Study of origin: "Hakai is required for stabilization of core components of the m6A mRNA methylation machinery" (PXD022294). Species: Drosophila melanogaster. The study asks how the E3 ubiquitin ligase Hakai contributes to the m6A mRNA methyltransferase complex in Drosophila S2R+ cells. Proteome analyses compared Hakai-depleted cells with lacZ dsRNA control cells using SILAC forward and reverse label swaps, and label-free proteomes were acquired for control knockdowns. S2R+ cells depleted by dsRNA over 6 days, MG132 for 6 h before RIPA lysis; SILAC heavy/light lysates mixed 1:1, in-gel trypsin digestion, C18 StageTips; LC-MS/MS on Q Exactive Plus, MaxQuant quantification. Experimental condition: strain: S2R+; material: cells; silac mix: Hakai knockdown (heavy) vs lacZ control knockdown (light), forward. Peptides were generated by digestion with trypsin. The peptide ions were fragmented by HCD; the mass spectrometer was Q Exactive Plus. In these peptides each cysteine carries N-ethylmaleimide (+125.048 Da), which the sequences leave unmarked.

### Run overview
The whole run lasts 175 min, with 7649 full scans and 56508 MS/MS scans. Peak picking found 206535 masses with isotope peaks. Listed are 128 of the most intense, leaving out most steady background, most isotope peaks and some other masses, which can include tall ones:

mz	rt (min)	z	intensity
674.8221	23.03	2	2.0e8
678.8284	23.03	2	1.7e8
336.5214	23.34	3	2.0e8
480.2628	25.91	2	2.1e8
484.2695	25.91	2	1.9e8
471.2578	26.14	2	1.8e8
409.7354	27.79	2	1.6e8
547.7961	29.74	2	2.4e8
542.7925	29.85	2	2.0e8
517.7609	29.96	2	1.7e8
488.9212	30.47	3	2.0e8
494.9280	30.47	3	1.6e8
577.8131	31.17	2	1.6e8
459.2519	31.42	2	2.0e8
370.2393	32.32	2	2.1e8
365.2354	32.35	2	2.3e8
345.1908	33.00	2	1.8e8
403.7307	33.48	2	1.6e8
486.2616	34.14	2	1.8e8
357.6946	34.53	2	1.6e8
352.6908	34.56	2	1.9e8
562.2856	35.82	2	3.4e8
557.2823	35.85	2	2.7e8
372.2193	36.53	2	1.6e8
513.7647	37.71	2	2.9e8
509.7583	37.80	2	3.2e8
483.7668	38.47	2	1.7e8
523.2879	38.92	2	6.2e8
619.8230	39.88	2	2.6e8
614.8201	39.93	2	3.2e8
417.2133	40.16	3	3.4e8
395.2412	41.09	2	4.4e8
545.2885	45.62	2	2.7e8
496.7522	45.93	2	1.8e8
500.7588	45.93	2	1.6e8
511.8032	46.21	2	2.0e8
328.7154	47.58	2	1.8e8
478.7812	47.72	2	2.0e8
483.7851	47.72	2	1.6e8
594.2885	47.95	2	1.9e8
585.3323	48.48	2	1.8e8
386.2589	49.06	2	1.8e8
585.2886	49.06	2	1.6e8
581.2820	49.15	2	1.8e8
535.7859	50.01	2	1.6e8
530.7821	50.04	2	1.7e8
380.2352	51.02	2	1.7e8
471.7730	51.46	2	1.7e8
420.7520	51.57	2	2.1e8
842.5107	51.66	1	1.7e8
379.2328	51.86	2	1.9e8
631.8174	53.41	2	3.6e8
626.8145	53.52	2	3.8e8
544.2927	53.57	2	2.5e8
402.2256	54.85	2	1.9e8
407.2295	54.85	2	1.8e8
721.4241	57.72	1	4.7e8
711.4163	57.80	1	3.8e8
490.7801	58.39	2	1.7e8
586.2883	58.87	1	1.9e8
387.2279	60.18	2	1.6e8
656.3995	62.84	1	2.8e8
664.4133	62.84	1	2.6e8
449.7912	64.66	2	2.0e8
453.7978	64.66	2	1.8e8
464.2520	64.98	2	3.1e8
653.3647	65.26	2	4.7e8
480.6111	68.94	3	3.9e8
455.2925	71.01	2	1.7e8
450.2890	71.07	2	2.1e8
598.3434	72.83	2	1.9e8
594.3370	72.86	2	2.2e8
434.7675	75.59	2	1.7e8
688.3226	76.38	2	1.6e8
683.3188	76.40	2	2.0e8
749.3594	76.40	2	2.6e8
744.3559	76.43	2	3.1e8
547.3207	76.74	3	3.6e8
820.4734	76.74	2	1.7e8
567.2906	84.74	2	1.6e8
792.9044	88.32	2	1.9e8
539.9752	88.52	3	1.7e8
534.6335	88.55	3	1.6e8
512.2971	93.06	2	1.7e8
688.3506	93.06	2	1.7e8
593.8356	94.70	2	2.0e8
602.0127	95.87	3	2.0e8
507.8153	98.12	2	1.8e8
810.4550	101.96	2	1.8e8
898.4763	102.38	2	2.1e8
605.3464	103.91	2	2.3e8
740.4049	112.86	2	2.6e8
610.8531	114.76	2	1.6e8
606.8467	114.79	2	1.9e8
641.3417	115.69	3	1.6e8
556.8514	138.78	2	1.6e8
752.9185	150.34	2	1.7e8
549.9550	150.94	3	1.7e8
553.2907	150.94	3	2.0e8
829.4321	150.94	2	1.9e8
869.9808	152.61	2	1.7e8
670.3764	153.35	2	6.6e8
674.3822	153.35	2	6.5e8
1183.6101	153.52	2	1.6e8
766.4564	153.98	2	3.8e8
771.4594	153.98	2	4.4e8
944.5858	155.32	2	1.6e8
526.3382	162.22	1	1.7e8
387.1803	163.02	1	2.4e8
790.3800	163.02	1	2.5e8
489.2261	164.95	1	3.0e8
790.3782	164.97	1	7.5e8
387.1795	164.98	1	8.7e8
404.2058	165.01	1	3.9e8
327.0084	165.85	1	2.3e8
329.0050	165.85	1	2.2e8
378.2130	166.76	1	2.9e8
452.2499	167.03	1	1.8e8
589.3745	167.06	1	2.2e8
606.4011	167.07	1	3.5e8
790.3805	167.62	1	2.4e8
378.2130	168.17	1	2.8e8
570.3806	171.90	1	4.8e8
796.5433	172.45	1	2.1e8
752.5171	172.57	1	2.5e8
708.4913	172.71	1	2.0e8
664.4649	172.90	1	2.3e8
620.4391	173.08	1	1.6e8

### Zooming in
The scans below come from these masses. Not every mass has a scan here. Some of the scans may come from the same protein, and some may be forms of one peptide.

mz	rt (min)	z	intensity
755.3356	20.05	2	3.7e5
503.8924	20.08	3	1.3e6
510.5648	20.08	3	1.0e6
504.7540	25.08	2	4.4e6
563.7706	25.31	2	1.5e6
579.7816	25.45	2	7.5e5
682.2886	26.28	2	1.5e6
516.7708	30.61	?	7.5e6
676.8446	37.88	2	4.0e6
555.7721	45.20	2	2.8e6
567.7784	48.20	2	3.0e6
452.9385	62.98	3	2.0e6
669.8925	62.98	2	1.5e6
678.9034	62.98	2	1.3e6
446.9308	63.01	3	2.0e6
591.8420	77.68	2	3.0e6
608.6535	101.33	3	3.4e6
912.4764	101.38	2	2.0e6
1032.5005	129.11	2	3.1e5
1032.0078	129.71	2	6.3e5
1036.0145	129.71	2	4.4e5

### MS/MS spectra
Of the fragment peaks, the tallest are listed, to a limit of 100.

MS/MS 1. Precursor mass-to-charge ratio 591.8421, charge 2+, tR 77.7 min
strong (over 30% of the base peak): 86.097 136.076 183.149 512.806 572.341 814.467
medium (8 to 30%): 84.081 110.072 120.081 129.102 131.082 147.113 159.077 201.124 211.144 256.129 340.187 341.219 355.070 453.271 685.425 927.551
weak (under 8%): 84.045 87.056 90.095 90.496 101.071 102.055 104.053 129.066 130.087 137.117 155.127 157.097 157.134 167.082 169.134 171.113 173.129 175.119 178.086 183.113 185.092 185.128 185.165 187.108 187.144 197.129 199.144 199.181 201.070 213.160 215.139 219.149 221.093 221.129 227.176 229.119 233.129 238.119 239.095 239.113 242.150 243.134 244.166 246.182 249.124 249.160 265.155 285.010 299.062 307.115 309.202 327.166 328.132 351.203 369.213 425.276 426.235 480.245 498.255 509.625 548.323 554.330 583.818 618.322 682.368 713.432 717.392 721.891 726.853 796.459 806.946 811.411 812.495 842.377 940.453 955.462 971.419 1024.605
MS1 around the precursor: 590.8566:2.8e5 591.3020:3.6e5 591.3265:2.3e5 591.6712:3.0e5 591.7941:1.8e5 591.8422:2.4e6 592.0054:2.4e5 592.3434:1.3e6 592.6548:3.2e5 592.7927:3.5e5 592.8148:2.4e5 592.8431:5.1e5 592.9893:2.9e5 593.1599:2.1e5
Marked peaks:
147.113: y1 +K
246.182: y2 +V
572.341: y5 +PTQ
685.425: y6 +I
814.467: y7 +E
927.551: y8 +L
1024.605: y9 +P
512.806: y9^2
548.323: y10^2 +A
159.077: b2 +SA
256.129: b3 +P
369.213: b4 +L
498.255: b5 +E
129.102: y1-H2O
130.087: y1-NH3
554.330: y5-H2O
796.459: y7-H2O
238.119: b3-H2O
351.203: b4-H2O
480.245: b5-H2O
131.082: a2
341.219: a4
183.149: internal PL-CO
211.144: internal PL
215.139: internal LE-CO
243.134: internal LE
327.166: internal PTQ
340.187: internal PLE
426.235: internal PTQV
453.271: internal PLEI
84.045: immonium E-H2O
84.081: immonium K-NH3
86.097: immonium L/I
101.071: immonium Q
102.055: immonium E
What it could be:
- SAPLEIPTQVK [confident, 99%]

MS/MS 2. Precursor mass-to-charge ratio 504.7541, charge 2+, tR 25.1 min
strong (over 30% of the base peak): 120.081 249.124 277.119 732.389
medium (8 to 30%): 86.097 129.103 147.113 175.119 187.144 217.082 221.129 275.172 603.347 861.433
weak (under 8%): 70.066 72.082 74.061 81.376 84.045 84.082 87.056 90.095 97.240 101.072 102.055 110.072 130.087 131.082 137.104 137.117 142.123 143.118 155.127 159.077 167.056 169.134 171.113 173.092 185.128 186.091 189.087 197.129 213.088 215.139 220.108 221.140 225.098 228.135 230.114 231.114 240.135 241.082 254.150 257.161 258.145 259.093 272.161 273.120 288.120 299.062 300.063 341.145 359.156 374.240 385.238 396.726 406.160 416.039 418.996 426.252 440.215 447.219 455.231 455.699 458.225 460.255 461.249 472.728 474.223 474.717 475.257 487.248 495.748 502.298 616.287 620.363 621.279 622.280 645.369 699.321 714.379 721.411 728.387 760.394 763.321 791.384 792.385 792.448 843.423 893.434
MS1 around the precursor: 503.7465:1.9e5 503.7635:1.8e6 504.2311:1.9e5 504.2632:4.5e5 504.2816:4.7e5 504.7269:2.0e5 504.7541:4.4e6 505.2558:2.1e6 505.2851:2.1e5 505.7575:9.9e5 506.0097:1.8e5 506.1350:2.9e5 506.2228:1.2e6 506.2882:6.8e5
Marked peaks:
147.113: y1 +K
275.172: y2 +Q
374.240: y3 +V
502.298: y4 +Q
603.347: y5 +T
732.389: y6 +E
861.433: y7 +E
277.119: b2 +FE
406.160: b3 +E
129.103: y1-H2O
130.087: y1-NH3
257.161: y2-H2O
258.145: y2-NH3
714.379: y6-H2O
843.423: y7-H2O
249.124: a2
495.748: precursor-H2O^2
228.135: internal QV
230.114: internal TQ
241.082: internal EE-H2O
259.093: internal EE
341.145: internal ETQ-H2O
359.156: internal ETQ
458.225: internal ETQV
72.082: immonium V
74.061: immonium T
84.045: immonium E-H2O
84.082: immonium K-NH3
101.072: immonium Q
102.055: immonium E
120.081: immonium F
What it could be:
- FEETQVQK [confident, 99%]

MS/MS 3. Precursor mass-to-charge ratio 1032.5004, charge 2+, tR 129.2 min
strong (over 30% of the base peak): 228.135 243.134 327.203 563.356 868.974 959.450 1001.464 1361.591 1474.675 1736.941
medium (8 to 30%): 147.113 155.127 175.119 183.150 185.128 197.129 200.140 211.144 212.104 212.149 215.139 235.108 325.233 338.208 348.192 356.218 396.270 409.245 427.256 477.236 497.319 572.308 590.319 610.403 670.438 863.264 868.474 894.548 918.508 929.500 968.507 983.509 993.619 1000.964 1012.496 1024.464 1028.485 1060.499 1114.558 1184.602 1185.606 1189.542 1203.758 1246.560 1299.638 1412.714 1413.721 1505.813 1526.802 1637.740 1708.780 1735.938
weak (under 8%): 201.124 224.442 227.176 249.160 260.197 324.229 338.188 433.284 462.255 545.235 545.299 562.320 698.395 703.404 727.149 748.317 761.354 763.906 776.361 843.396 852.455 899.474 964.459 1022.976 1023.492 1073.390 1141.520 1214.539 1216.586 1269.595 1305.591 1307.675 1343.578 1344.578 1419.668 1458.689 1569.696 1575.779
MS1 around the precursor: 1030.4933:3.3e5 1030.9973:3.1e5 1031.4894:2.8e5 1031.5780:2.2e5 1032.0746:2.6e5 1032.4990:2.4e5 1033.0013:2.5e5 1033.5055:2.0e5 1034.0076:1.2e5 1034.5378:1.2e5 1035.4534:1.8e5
Marked peaks:
147.113: y1 +K
462.255: y4 +SID
761.354: y6 +CA
959.450: y8 +PT
1060.499: y9 +T
1189.542: y10 +E
1246.560: y11 +G
1361.591: y12 +N(deam)
1474.675: y13 +L
1637.740: y14 +Y
1708.780: y15 +A
243.134: b2 +EL
356.218: b3 +L
427.256: b4 +A
590.319: b5 +Y
703.404: b6 +L
1343.578: y12-H2O
338.208: b3-H2O
409.245: b4-H2O
572.308: b5-H2O
215.139: a2
562.320: a5
1023.492: precursor-H2O^2
348.192: internal LAY
1344.578: y12-H2O M+1
What it could be:
- ELLAYLN(deam)GETPTCASIDK [confident, 99%]

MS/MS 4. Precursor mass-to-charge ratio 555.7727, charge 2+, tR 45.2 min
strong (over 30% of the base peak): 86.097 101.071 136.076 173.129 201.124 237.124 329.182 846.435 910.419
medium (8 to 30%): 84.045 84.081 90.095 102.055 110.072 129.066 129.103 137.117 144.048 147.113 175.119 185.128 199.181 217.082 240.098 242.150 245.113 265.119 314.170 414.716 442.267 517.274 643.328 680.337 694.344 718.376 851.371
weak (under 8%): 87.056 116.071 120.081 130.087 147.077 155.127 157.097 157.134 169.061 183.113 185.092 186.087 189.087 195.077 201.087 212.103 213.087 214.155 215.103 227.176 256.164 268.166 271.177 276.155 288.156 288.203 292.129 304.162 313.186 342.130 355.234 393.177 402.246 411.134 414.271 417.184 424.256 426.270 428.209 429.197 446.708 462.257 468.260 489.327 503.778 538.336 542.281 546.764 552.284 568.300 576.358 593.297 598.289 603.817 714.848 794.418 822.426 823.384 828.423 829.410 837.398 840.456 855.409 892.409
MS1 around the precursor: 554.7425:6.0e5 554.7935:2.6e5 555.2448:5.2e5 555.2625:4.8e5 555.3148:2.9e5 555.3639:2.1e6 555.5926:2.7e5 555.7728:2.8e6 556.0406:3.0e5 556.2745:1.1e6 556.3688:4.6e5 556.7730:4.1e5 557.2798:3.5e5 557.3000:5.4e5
Marked peaks:
147.113: y1 +K
276.155: y2 +E
462.257: y4 +SV
593.297: y5 +M
694.344: y6 +T
823.384: y7 +E
910.419: y8 +S
201.124: b2 +SL
288.156: b3 +S
129.103: y1-H2O
130.087: y1-NH3
892.409: y8-H2O
446.708: y8-H2O^2
183.113: b2-H2O
173.129: a2
546.764: precursor-H2O^2
84.045: immonium E-H2O
84.081: immonium K-NH3
86.097: immonium L/I
102.055: immonium E
What it could be:
- SLSETMSVEK [confident, 99%]

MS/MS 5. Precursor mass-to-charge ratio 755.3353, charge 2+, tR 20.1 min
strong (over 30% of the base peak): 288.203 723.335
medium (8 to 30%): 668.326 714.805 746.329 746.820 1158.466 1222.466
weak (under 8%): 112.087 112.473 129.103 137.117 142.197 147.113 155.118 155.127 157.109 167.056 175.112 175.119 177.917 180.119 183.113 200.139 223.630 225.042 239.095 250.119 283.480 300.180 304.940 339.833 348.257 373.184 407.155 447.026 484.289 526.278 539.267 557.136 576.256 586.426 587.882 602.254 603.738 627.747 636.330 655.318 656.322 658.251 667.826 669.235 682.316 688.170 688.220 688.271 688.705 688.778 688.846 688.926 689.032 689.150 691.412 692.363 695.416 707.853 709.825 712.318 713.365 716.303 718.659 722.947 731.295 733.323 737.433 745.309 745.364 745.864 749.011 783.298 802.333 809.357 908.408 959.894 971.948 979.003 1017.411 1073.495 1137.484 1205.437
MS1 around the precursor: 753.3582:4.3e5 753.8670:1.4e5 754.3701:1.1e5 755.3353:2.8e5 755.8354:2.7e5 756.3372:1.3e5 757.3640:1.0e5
Marked peaks:
175.119: y1 +R
288.203: y2 +L
908.408: y8
1137.484: y10 +ND
373.184: b3 +RTD
602.254: b5 +ND
731.295: b6 +E
802.333: b7 +A
1222.466: b11
157.109: y1-H2O
1158.466: b11-CH4SO
1205.437: b11-NH3
723.335: precursor-CH4SO^2
746.329: precursor-H2O^2
746.820: precursor-NH3^2
112.087: immonium R-NH3
What it could be:
- RTDNDEAM(ox)GTDLR [confident, 99%]

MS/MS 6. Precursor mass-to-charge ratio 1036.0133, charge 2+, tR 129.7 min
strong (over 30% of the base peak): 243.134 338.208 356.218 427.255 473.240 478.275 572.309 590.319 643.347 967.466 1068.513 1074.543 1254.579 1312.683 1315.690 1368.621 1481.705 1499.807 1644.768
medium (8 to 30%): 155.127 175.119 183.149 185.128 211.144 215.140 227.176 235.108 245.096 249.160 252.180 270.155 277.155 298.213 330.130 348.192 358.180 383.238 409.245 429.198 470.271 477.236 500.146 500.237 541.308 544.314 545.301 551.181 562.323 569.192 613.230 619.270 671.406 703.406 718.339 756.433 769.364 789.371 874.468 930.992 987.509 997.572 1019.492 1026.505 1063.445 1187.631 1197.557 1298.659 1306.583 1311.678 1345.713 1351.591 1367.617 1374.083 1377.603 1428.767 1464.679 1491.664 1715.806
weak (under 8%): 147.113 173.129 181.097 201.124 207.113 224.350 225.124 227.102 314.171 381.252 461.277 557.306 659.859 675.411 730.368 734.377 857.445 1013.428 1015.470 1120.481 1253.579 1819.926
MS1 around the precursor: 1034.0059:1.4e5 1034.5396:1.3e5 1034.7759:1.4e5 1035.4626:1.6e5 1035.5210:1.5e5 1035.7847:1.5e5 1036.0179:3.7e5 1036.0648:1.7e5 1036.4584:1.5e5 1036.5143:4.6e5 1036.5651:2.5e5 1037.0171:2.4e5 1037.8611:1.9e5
Compared with scan 3, the neutral mass is about 7.03 Da heavier. Recurring here: scan 3's b2, b3, b4, b5 and b6. Shifted by that mass: scan 3's y12 to 1368.621, y13 to 1481.705, y14 to 1644.768, y15 to 1715.806.
Marked peaks:
155.127: y1 +K(+8)
270.155: y2 +D
383.238: y3 +I
470.271: y4 +S
541.308: y5 +A
769.364: y6 +C
967.466: y8 +PT
1068.513: y9 +T
1197.557: y10 +E
1254.579: y11 +G
1368.621: y12 +N
1481.705: y13 +L
1644.768: y14 +Y
1715.806: y15 +A
243.134: b2 +EL
356.218: b3 +L
427.255: b4 +A
590.319: b5 +Y
703.406: b6 +L
874.468: b8 +NG
1351.591: y12-NH3
1464.679: y13-NH3
225.124: b2-H2O
338.208: b3-H2O
409.245: b4-H2O
572.309: b5-H2O
857.445: b8-NH3
215.140: a2
562.323: a5
675.411: a6
173.129: internal SI-CO
185.128: internal LA
201.124: internal SI
207.113: internal AY-CO
227.176: internal LL
235.108: internal AY
249.160: internal YL-CO
277.155: internal YL
298.213: internal LLA
348.192: internal LAY
429.198: internal ETPT
461.277: internal LLAY
What it could be:
- ELLAYLNGETPTCASIDK(+8) [confident, 99%]

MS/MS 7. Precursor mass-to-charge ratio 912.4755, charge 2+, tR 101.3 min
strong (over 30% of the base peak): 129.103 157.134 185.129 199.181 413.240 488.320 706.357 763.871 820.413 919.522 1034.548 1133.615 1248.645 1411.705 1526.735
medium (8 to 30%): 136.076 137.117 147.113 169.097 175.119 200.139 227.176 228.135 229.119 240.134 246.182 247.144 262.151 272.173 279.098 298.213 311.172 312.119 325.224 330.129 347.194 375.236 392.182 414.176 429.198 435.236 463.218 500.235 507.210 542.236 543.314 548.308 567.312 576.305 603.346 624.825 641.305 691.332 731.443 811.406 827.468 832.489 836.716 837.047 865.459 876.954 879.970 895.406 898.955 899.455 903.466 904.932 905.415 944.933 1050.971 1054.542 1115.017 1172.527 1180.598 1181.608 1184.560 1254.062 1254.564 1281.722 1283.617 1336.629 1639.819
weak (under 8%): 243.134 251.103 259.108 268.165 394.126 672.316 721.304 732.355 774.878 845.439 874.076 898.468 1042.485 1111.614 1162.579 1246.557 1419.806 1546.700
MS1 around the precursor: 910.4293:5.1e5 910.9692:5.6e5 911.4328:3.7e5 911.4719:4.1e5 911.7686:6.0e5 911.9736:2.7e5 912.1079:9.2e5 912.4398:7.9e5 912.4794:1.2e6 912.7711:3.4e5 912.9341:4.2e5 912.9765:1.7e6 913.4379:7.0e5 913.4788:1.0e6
Marked peaks:
175.119: y1 +R
262.151: y2 +S
375.236: y3 +I
488.320: y4 +I
603.346: y5 +D
731.443: y6 +K
832.489: y7 +T
919.522: y8 +S
1034.548: y9 +D
1133.615: y10 +V
567.312: y10^2
1248.645: y11 +D
624.825: y11^2
1411.705: y12 +Y
706.357: y12^2
1526.735: y13 +D
763.871: y13^2
1639.819: y14 +L
820.413: y14^2
876.954: y15^2 +I
185.129: b2 +AI
298.213: b3 +L
413.240: b4 +D
576.305: b5 +Y
691.332: b6 +D
1336.629: b12
811.406: y14-H2O^2
157.134: a2
548.308: a5
903.466: precursor-H2O^2
229.119: internal LD
251.103: internal DY-CO
279.098: internal DY
330.129: internal DVD
392.182: internal LDY
394.126: internal DYD
507.210: internal LDYD
136.076: immonium Y
What it could be:
- AILDYDVDSTKDIISR [confident, 99%]
Another precursor seems to contribute: IIYDKPDARDPEFMFYNENEVK (3+), giving y1 147.113, b2 227.176, y2 246.182, y6 732.355, b7 845.439, y8 1042.485, y12 1546.700

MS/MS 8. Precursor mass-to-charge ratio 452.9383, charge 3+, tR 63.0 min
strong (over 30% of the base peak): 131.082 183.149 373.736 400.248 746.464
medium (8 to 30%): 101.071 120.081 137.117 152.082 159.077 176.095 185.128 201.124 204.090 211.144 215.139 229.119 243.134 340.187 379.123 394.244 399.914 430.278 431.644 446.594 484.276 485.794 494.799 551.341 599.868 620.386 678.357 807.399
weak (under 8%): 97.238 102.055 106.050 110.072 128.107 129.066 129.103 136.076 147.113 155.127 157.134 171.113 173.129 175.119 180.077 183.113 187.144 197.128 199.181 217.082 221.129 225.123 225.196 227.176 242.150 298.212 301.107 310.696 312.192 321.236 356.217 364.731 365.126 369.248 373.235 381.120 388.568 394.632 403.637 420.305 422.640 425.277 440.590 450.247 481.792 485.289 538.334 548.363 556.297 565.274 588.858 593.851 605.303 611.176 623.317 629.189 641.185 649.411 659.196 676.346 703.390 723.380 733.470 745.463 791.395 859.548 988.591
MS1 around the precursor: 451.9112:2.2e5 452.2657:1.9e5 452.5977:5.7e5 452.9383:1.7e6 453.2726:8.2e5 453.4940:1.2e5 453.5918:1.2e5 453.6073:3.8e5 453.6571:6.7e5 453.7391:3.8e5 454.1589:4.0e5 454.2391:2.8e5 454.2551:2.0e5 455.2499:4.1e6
Relative to scan 1, this peptide measures about 174.12 Da heavier. Recurring here: that scan's b2. Moved by the same mass: that scan's y1 to 321.236 (y2 here), y2 to 420.305 (y3 here), y5 to 746.464 (y6 here), y6 to 859.548 (y7 here), y7 to 988.591 (y8 here).
Marked peaks:
185.128: y1 +R(+10)
321.236: y2 +K(+8)
420.305: y3 +V
548.363: y4 +Q
649.411: y5 +T
746.464: y6 +P
373.736: y6^2
859.548: y7 +I
430.278: y7^2
988.591: y8 +E
494.799: y8^2
551.341: y9^2 +L
599.868: y10^2 +P
400.248: y10^3
159.077: b2 +SA
364.731: y6-H2O^2
485.794: y8-H2O^2
131.082: a2
312.192: internal IPT
340.187: internal PLE
356.217: internal LEI
101.071: immonium Q
102.055: immonium E
What it could be:
- SAPLEIPTQVK(+8)R(+10) [confident, 99%]

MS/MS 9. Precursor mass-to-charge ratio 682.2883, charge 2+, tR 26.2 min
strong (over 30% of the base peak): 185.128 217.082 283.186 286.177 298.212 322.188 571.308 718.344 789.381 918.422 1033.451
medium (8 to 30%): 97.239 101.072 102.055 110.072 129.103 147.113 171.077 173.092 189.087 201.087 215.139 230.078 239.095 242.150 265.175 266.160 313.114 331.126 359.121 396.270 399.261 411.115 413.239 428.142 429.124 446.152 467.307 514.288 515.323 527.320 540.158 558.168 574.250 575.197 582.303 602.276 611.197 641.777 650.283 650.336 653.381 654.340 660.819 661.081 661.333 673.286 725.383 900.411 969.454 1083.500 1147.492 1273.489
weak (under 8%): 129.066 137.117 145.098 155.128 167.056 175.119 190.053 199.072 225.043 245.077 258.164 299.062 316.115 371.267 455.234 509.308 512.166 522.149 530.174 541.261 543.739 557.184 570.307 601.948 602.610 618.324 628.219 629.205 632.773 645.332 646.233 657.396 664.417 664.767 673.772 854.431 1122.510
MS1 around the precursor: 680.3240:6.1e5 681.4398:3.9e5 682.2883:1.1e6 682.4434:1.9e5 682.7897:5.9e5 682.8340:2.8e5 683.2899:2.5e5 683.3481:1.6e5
Marked peaks:
185.128: y1 +R(+10)
298.212: y2 +L
413.239: y3 +D
514.288: y4 +T
571.308: y5 +G
718.344: y6 +M(ox)
789.381: y7 +A
918.422: y8 +E
1033.451: y9 +D
1147.492: y10 +N
574.250: y10^2
217.082: b2 +TD
331.126: b3 +N
446.152: b4 +D
575.197: b5 +E
646.233: b6 +A
725.383: y7-CH4SO
854.431: y8-CH4SO
900.411: y8-H2O
969.454: y9-CH4SO
1083.500: y10-CH4SO
199.072: b2-H2O
313.114: b3-H2O
428.142: b4-H2O
429.124: b4-NH3
557.184: b5-H2O
558.168: b5-NH3
628.219: b6-H2O
629.205: b6-NH3
189.087: a2
673.286: precursor-H2O^2
673.772: precursor-NH3^2
173.092: internal EA-CO
201.087: internal EA
230.078: internal DN
245.077: internal DE
316.115: internal DEA
359.121: internal NDE
102.055: immonium E
What it could be:
- TDNDEAM(ox)GTDLR(+10) [confident, 99%]

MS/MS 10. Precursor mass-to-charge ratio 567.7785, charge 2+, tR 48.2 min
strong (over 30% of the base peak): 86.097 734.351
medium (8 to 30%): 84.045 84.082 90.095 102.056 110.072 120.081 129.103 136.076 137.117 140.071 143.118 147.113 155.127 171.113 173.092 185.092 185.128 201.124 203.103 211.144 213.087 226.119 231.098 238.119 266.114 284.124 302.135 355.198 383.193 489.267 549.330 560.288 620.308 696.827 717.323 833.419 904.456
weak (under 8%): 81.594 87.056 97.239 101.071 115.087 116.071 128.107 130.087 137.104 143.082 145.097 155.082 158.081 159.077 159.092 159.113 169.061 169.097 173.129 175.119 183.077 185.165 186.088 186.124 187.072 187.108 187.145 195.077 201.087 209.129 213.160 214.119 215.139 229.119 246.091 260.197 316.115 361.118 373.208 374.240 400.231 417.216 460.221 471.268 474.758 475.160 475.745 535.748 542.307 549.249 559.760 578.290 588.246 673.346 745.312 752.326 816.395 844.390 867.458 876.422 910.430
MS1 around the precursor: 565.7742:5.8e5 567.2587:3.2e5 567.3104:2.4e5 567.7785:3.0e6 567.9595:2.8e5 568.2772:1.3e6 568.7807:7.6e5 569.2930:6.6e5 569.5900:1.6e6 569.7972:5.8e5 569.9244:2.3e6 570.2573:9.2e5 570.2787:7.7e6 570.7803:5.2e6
Marked peaks:
147.113: y1 +K
260.197: y2 +I
374.240: y3 +N
489.267: y4 +D
620.308: y5 +M
734.351: y6 +N
833.419: y7 +V
417.216: y7^2
904.456: y8 +A
231.098: b2 +ET
302.135: b3 +A
129.103: y1-H2O
130.087: y1-NH3
717.323: y6-NH3
816.395: y7-NH3
213.087: b2-H2O
284.124: b3-H2O
383.193: b4-H2O
102.056: a1
203.103: a2
143.118: internal AV-CO
145.097: internal TA-CO
155.082: internal TA-H2O
171.113: internal AV
173.092: internal TA
186.124: internal VN-CO
214.119: internal VN
246.091: internal NM
361.118: internal NMD
475.160: internal NMDN
84.045: immonium E-H2O
84.082: immonium K-NH3
86.097: immonium L/I
87.056: immonium N
What it could be:
- ETAVNMDNIK [confident, 99%]

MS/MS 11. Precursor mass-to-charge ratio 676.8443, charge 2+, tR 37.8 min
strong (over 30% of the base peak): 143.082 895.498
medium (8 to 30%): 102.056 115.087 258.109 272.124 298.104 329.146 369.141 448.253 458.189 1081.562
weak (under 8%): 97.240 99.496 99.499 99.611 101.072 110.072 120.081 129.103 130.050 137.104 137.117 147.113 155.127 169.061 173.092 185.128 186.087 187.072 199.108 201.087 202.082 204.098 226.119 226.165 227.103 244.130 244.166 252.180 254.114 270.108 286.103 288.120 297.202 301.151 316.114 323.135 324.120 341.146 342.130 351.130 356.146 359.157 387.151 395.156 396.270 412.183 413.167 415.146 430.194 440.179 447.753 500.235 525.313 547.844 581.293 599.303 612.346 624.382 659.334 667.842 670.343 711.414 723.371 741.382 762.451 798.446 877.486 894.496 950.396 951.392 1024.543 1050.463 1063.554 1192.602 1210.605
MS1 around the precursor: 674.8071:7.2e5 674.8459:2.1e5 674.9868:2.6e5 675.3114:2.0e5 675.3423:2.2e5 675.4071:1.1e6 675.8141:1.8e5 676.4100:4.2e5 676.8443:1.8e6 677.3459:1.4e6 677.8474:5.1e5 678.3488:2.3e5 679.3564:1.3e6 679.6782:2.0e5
Marked peaks:
155.127: y1 +K(+8)
226.165: y2 +A
297.202: y3 +A
396.270: y4 +V
525.313: y5 +E
624.382: y6 +V
711.414: y7 +S
798.446: y8 +S
895.498: y9 +P
448.253: y9^2
1024.543: y10 +E
1081.562: y11 +G
1210.605: y12 +E
143.082: b2 +AA
272.124: b3 +E
329.146: b4 +G
458.189: b5 +E
137.117: y1-H2O
877.486: y9-H2O
1063.554: y11-H2O
1192.602: y12-H2O
254.114: b3-H2O
440.179: b5-H2O
115.087: a2
244.130: a3
301.151: a4
430.194: a5
667.842: precursor-H2O^2
169.061: internal EG-H2O
173.092: internal AE-CO
187.072: internal EG
199.108: internal EP-CO
201.087: internal AE
227.103: internal EP
258.109: internal AEG
298.104: internal EGE-H2O
316.114: internal EGE
387.151: internal AEGE
413.167: internal EGEP
500.235: internal PSSVE
599.303: internal PSSVEV
102.056: immonium E
What it could be:
- AAEGEPSSVEVAAK(+8) [confident, 99%]

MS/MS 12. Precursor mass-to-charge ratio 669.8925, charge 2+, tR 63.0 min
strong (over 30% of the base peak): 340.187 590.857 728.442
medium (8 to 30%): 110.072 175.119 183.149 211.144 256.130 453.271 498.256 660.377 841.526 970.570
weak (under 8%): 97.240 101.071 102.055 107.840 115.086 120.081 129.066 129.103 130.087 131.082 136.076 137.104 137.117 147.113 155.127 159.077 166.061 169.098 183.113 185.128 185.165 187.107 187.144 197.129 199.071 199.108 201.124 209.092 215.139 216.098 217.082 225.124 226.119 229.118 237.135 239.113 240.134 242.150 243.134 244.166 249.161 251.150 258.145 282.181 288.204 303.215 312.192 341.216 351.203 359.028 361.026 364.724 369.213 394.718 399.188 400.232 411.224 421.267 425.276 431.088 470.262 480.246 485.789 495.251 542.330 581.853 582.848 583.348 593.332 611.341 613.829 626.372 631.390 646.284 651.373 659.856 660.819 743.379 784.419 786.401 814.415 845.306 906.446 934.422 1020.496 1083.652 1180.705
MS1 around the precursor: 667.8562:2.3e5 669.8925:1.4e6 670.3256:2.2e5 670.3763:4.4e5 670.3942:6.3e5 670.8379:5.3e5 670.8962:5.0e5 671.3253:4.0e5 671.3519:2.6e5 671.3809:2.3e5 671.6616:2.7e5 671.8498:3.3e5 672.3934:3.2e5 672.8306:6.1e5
Against scan 1, this peptide measures about 156.10 Da heavier. Recurring here: that scan's b2, b3, b4 and b5. Moved by the same mass: scan 1's y1 to 303.215 (y2 here), y5 to 728.442 (y6 here), y6 to 841.526 (y7 here), y7 to 970.570 (y8 here), y8 to 1083.652 (y9 here).
Marked peaks:
175.119: y1 +R
303.215: y2 +K
631.390: y5 +TQV
728.442: y6 +P
364.724: y6^2
841.526: y7 +I
421.267: y7^2
970.570: y8 +E
485.789: y8^2
1083.652: y9 +L
542.330: y9^2
1180.705: y10 +P
590.857: y10^2
626.372: y11^2 +A
159.077: b2 +SA
256.130: b3 +P
369.213: b4 +L
498.256: b5 +E
611.341: b6 +I
581.853: y10-H2O^2
351.203: b4-H2O
480.246: b5-H2O
593.332: b6-H2O
131.082: a2
341.216: a4
470.262: a5
583.348: a6
169.098: internal AP
183.149: internal PL-CO
199.108: internal PT
211.144: internal PL
215.139: internal LE-CO
225.124: internal LE-H2O
243.134: internal LE
282.181: internal APL
312.192: internal IPT
340.187: internal PLE
411.224: internal APLE
453.271: internal PLEI
651.373: internal PLEIPT
101.071: immonium Q
102.055: immonium E
What it could be:
- SAPLEIPTQVKR [confident, 99%]

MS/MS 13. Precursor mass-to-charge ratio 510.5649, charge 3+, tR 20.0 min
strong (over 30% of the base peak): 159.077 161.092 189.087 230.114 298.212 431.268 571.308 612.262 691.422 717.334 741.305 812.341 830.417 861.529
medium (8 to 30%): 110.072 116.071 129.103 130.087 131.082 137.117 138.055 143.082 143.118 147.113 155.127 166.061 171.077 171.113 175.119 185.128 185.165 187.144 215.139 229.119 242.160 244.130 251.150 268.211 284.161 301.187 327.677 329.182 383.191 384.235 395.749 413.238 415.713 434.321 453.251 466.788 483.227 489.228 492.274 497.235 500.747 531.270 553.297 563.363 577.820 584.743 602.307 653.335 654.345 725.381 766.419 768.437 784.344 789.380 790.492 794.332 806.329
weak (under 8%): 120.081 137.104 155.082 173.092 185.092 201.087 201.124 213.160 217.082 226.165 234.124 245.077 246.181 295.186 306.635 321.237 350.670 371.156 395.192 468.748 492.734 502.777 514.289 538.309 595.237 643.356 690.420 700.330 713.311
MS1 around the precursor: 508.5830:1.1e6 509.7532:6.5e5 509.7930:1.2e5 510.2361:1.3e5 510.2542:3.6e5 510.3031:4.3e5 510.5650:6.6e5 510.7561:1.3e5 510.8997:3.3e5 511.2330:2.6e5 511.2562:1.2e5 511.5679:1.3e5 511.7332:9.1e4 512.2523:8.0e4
Relative to scan 9, this peptide measures about 166.11 Da heavier. The peaks in common include that scan's y1, y2, y3, y4, y5 and y7. Shifted by that mass: that scan's b2 to 383.191 (b3 here), b3 to 497.235 (b4 here), b4 to 612.262 (b5 here), b5 to 741.305 (b6 here), b6 to 812.341 (b7 here).
Marked peaks:
185.128: y1 +R(+10)
298.212: y2 +L
413.238: y3 +D
514.289: y4 +T
571.308: y5 +G
789.380: y7 +AM(ox)
395.192: y7^2
383.191: b3 +R(+10)TD
497.235: b4 +N
612.262: b5 +D
306.635: b5^2
741.305: b6 +E
371.156: b6^2
812.341: b7 +A
553.297: y5-H2O
654.345: y6-CH4SO
700.330: y6-H2O
350.670: y6-H2O^2
725.381: y7-CH4SO
595.237: b5-NH3
794.332: b7-H2O
713.311: a6
784.344: a7
489.228: precursor-CH4SO^3
What it could be:
- R(+10)TDNDEAM(ox)GTDLR(+10) [confident, 99%]

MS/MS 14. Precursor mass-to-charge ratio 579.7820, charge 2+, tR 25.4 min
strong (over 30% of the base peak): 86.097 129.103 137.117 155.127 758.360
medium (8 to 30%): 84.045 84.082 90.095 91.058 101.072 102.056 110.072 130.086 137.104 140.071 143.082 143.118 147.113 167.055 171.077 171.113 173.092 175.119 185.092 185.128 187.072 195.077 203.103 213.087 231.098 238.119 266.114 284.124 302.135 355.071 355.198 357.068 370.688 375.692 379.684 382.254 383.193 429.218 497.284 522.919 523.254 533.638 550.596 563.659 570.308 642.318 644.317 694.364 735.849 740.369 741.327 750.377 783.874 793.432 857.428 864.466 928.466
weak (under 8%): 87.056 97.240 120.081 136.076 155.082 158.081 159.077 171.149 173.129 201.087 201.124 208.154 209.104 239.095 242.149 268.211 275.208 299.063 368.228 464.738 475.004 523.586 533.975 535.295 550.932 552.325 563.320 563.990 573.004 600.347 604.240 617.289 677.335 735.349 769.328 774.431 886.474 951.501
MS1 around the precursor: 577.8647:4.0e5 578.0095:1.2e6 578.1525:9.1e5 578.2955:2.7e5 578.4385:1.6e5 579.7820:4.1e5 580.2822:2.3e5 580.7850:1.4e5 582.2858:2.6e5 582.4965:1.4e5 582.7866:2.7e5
Against scan 10, this peptide measures about 24.01 Da heavier. Shared peaks include scan 10's b2 and b3. Moved by the same mass, divided by the ion's charge: scan 10's y5 to 644.317, y6 to 758.360, y7 to 857.428, y7^2 to 429.218, y8 to 928.466.
Marked peaks:
155.127: y1 +K(+8)
268.211: y2 +I
382.254: y3 +N
497.284: y4 +D
644.317: y5 +M(ox)
758.360: y6 +N
379.684: y6^2
857.428: y7 +V
429.218: y7^2
928.466: y8 +A
464.738: y8^2
231.098: b2 +ET
302.135: b3 +A
137.117: y1-H2O
694.364: y6-CH4SO
741.327: y6-NH3
793.432: y7-CH4SO
864.466: y8-CH4SO
213.087: b2-H2O
284.124: b3-H2O
383.193: b4-H2O
102.056: a1
203.103: a2
84.045: immonium E-H2O
86.097: immonium L/I
87.056: immonium N
What it could be:
- ETAVNM(ox)DNIK(+8) [confident, 99%]

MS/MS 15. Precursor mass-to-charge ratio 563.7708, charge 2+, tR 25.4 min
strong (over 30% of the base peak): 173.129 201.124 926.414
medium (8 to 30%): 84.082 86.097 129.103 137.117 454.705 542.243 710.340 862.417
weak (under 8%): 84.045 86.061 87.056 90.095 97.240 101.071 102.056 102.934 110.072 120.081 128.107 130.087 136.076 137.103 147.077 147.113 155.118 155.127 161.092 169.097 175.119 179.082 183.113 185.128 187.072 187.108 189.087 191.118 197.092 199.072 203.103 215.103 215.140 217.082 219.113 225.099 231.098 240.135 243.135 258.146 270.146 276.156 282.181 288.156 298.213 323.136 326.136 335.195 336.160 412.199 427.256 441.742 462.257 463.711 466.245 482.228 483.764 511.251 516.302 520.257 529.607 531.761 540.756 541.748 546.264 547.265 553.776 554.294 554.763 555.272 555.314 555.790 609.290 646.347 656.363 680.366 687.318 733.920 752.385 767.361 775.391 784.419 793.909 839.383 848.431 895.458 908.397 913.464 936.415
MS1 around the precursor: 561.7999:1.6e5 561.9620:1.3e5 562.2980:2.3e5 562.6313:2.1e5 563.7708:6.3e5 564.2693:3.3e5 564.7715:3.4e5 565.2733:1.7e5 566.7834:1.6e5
Against scan 4, the neutral mass is about 16.00 Da heavier. Shared peaks include scan 4's b2, b3, y1, y2 and y4. Shifted by that mass: that scan's y5 to 609.290, y6 to 710.340, y7 to 839.383, y8 to 926.414.
Marked peaks:
147.113: y1 +K
276.156: y2 +E
462.257: y4 +SV
609.290: y5 +M(ox)
710.340: y6 +T
839.383: y7 +E
926.414: y8 +S
463.711: y8^2
520.257: y9^2 +L
201.124: b2 +SL
288.156: b3 +S
129.103: y1-H2O
130.087: y1-NH3
258.146: y2-H2O
862.417: y8-CH4SO
908.397: y8-H2O
454.705: y8-H2O^2
511.251: y9-H2O^2
183.113: b2-H2O
270.146: b3-H2O
173.129: a2
554.763: precursor-H2O^2
169.097: internal SV-H2O
187.108: internal SV
189.087: internal SE-CO
199.072: internal SE-H2O
203.103: internal ET-CO
217.082: internal SE
231.098: internal ET
84.045: immonium E-H2O
84.082: immonium K-NH3
86.097: immonium L/I
102.056: immonium E
What it could be:
- SLSETM(ox)SVEK [confident, 99%]

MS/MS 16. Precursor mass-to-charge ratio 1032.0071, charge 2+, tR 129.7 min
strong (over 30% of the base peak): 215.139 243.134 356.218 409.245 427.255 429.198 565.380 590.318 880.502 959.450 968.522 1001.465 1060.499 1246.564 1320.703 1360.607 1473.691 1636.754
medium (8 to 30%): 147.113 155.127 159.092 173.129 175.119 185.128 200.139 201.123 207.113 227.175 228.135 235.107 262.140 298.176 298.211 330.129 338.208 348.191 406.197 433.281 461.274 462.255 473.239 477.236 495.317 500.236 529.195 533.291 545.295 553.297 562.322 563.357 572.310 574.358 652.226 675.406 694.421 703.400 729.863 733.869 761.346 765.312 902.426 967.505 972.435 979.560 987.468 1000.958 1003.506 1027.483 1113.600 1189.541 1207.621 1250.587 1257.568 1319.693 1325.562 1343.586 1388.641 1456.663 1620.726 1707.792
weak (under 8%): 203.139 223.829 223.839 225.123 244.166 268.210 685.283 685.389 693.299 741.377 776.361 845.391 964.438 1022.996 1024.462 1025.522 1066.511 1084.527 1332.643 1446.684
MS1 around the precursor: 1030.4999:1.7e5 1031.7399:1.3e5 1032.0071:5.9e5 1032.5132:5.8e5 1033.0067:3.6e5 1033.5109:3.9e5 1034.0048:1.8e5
Compared with scan 3, this peptide measures about 0.99 Da lighter. Shared peaks include scan 3's b6, y1, y4, y6, y8, y9, y10 and y11. Moved by the same mass: scan 3's y12 to 1360.607, y13 to 1473.691, y14 to 1636.754, y15 to 1707.792.
Marked peaks:
147.113: y1 +K
262.140: y2 +D
462.255: y4 +SI
533.291: y5 +A
761.346: y6 +C
959.450: y8 +PT
1060.499: y9 +T
1189.541: y10 +E
1246.564: y11 +G
1360.607: y12 +N
1473.691: y13 +L
1636.754: y14 +Y
1707.792: y15 +A
243.134: b2 +EL
356.218: b3 +L
427.255: b4 +A
590.318: b5 +Y
703.400: b6 +L
1003.506: b9 +NGE
1343.586: y12-NH3
1456.663: y13-NH3
845.391: y15-H2O^2
902.426: y16-NH3^2
225.123: b2-H2O
338.208: b3-H2O
409.245: b4-H2O
572.310: b5-H2O
685.389: b6-H2O
215.139: a2
562.322: a5
675.406: a6
1022.996: precursor-H2O^2
173.129: internal SI-CO
185.128: internal LA
200.139: internal LN-CO
201.123: internal SI
207.113: internal AY-CO
227.175: internal LL
228.135: internal LN
235.107: internal AY
298.211: internal LLA
348.191: internal LAY
429.198: internal ETPT
461.274: internal LLAY
What it could be:
- ELLAYLNGETPTCASIDK [confident, 99%]

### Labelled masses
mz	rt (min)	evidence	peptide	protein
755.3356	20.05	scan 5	RTDNDEAM(ox)GTDLR	hyx
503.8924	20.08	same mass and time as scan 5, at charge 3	RTDNDEAM(ox)GTDLR	hyx
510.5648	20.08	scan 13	R(+10)TDNDEAM(ox)GTDLR(+10)	hyx
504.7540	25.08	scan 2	FEETQVQK	hyx
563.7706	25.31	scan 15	SLSETM(ox)SVEK	hyx
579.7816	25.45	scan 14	ETAVNM(ox)DNIK(+8)	hyx
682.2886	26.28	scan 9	TDNDEAM(ox)GTDLR(+10)	hyx
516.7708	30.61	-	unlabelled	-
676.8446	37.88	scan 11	AAEGEPSSVEVAAK(+8)	hyx
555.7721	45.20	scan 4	SLSETMSVEK	hyx
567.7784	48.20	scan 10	ETAVNMDNIK	hyx
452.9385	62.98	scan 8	SAPLEIPTQVK(+8)R(+10)	hyx
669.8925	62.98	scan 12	SAPLEIPTQVKR	hyx
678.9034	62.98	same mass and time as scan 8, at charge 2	SAPLEIPTQVK(+8)R(+10)	hyx
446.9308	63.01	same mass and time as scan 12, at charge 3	SAPLEIPTQVKR	hyx
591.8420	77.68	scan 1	SAPLEIPTQVK	hyx
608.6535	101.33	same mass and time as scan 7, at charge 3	AILDYDVDSTKDIISR	hyx
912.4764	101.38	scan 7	AILDYDVDSTKDIISR	hyx
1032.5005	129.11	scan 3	ELLAYLN(deam)GETPTCASIDK	hyx
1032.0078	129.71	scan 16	ELLAYLNGETPTCASIDK	hyx
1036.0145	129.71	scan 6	ELLAYLNGETPTCASIDK(+8)	hyx

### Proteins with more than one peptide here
- Scans 1, 2, 3, 4, 5, 6, 7, 8, 9, 10, 11, 12, 13, 14, 15 and 16: 10 peptides of Hyrax (hyx, Q9VHI1). These scans cover residues 93-136, 140-147, 162-181 and 199-227 of its 538 residues.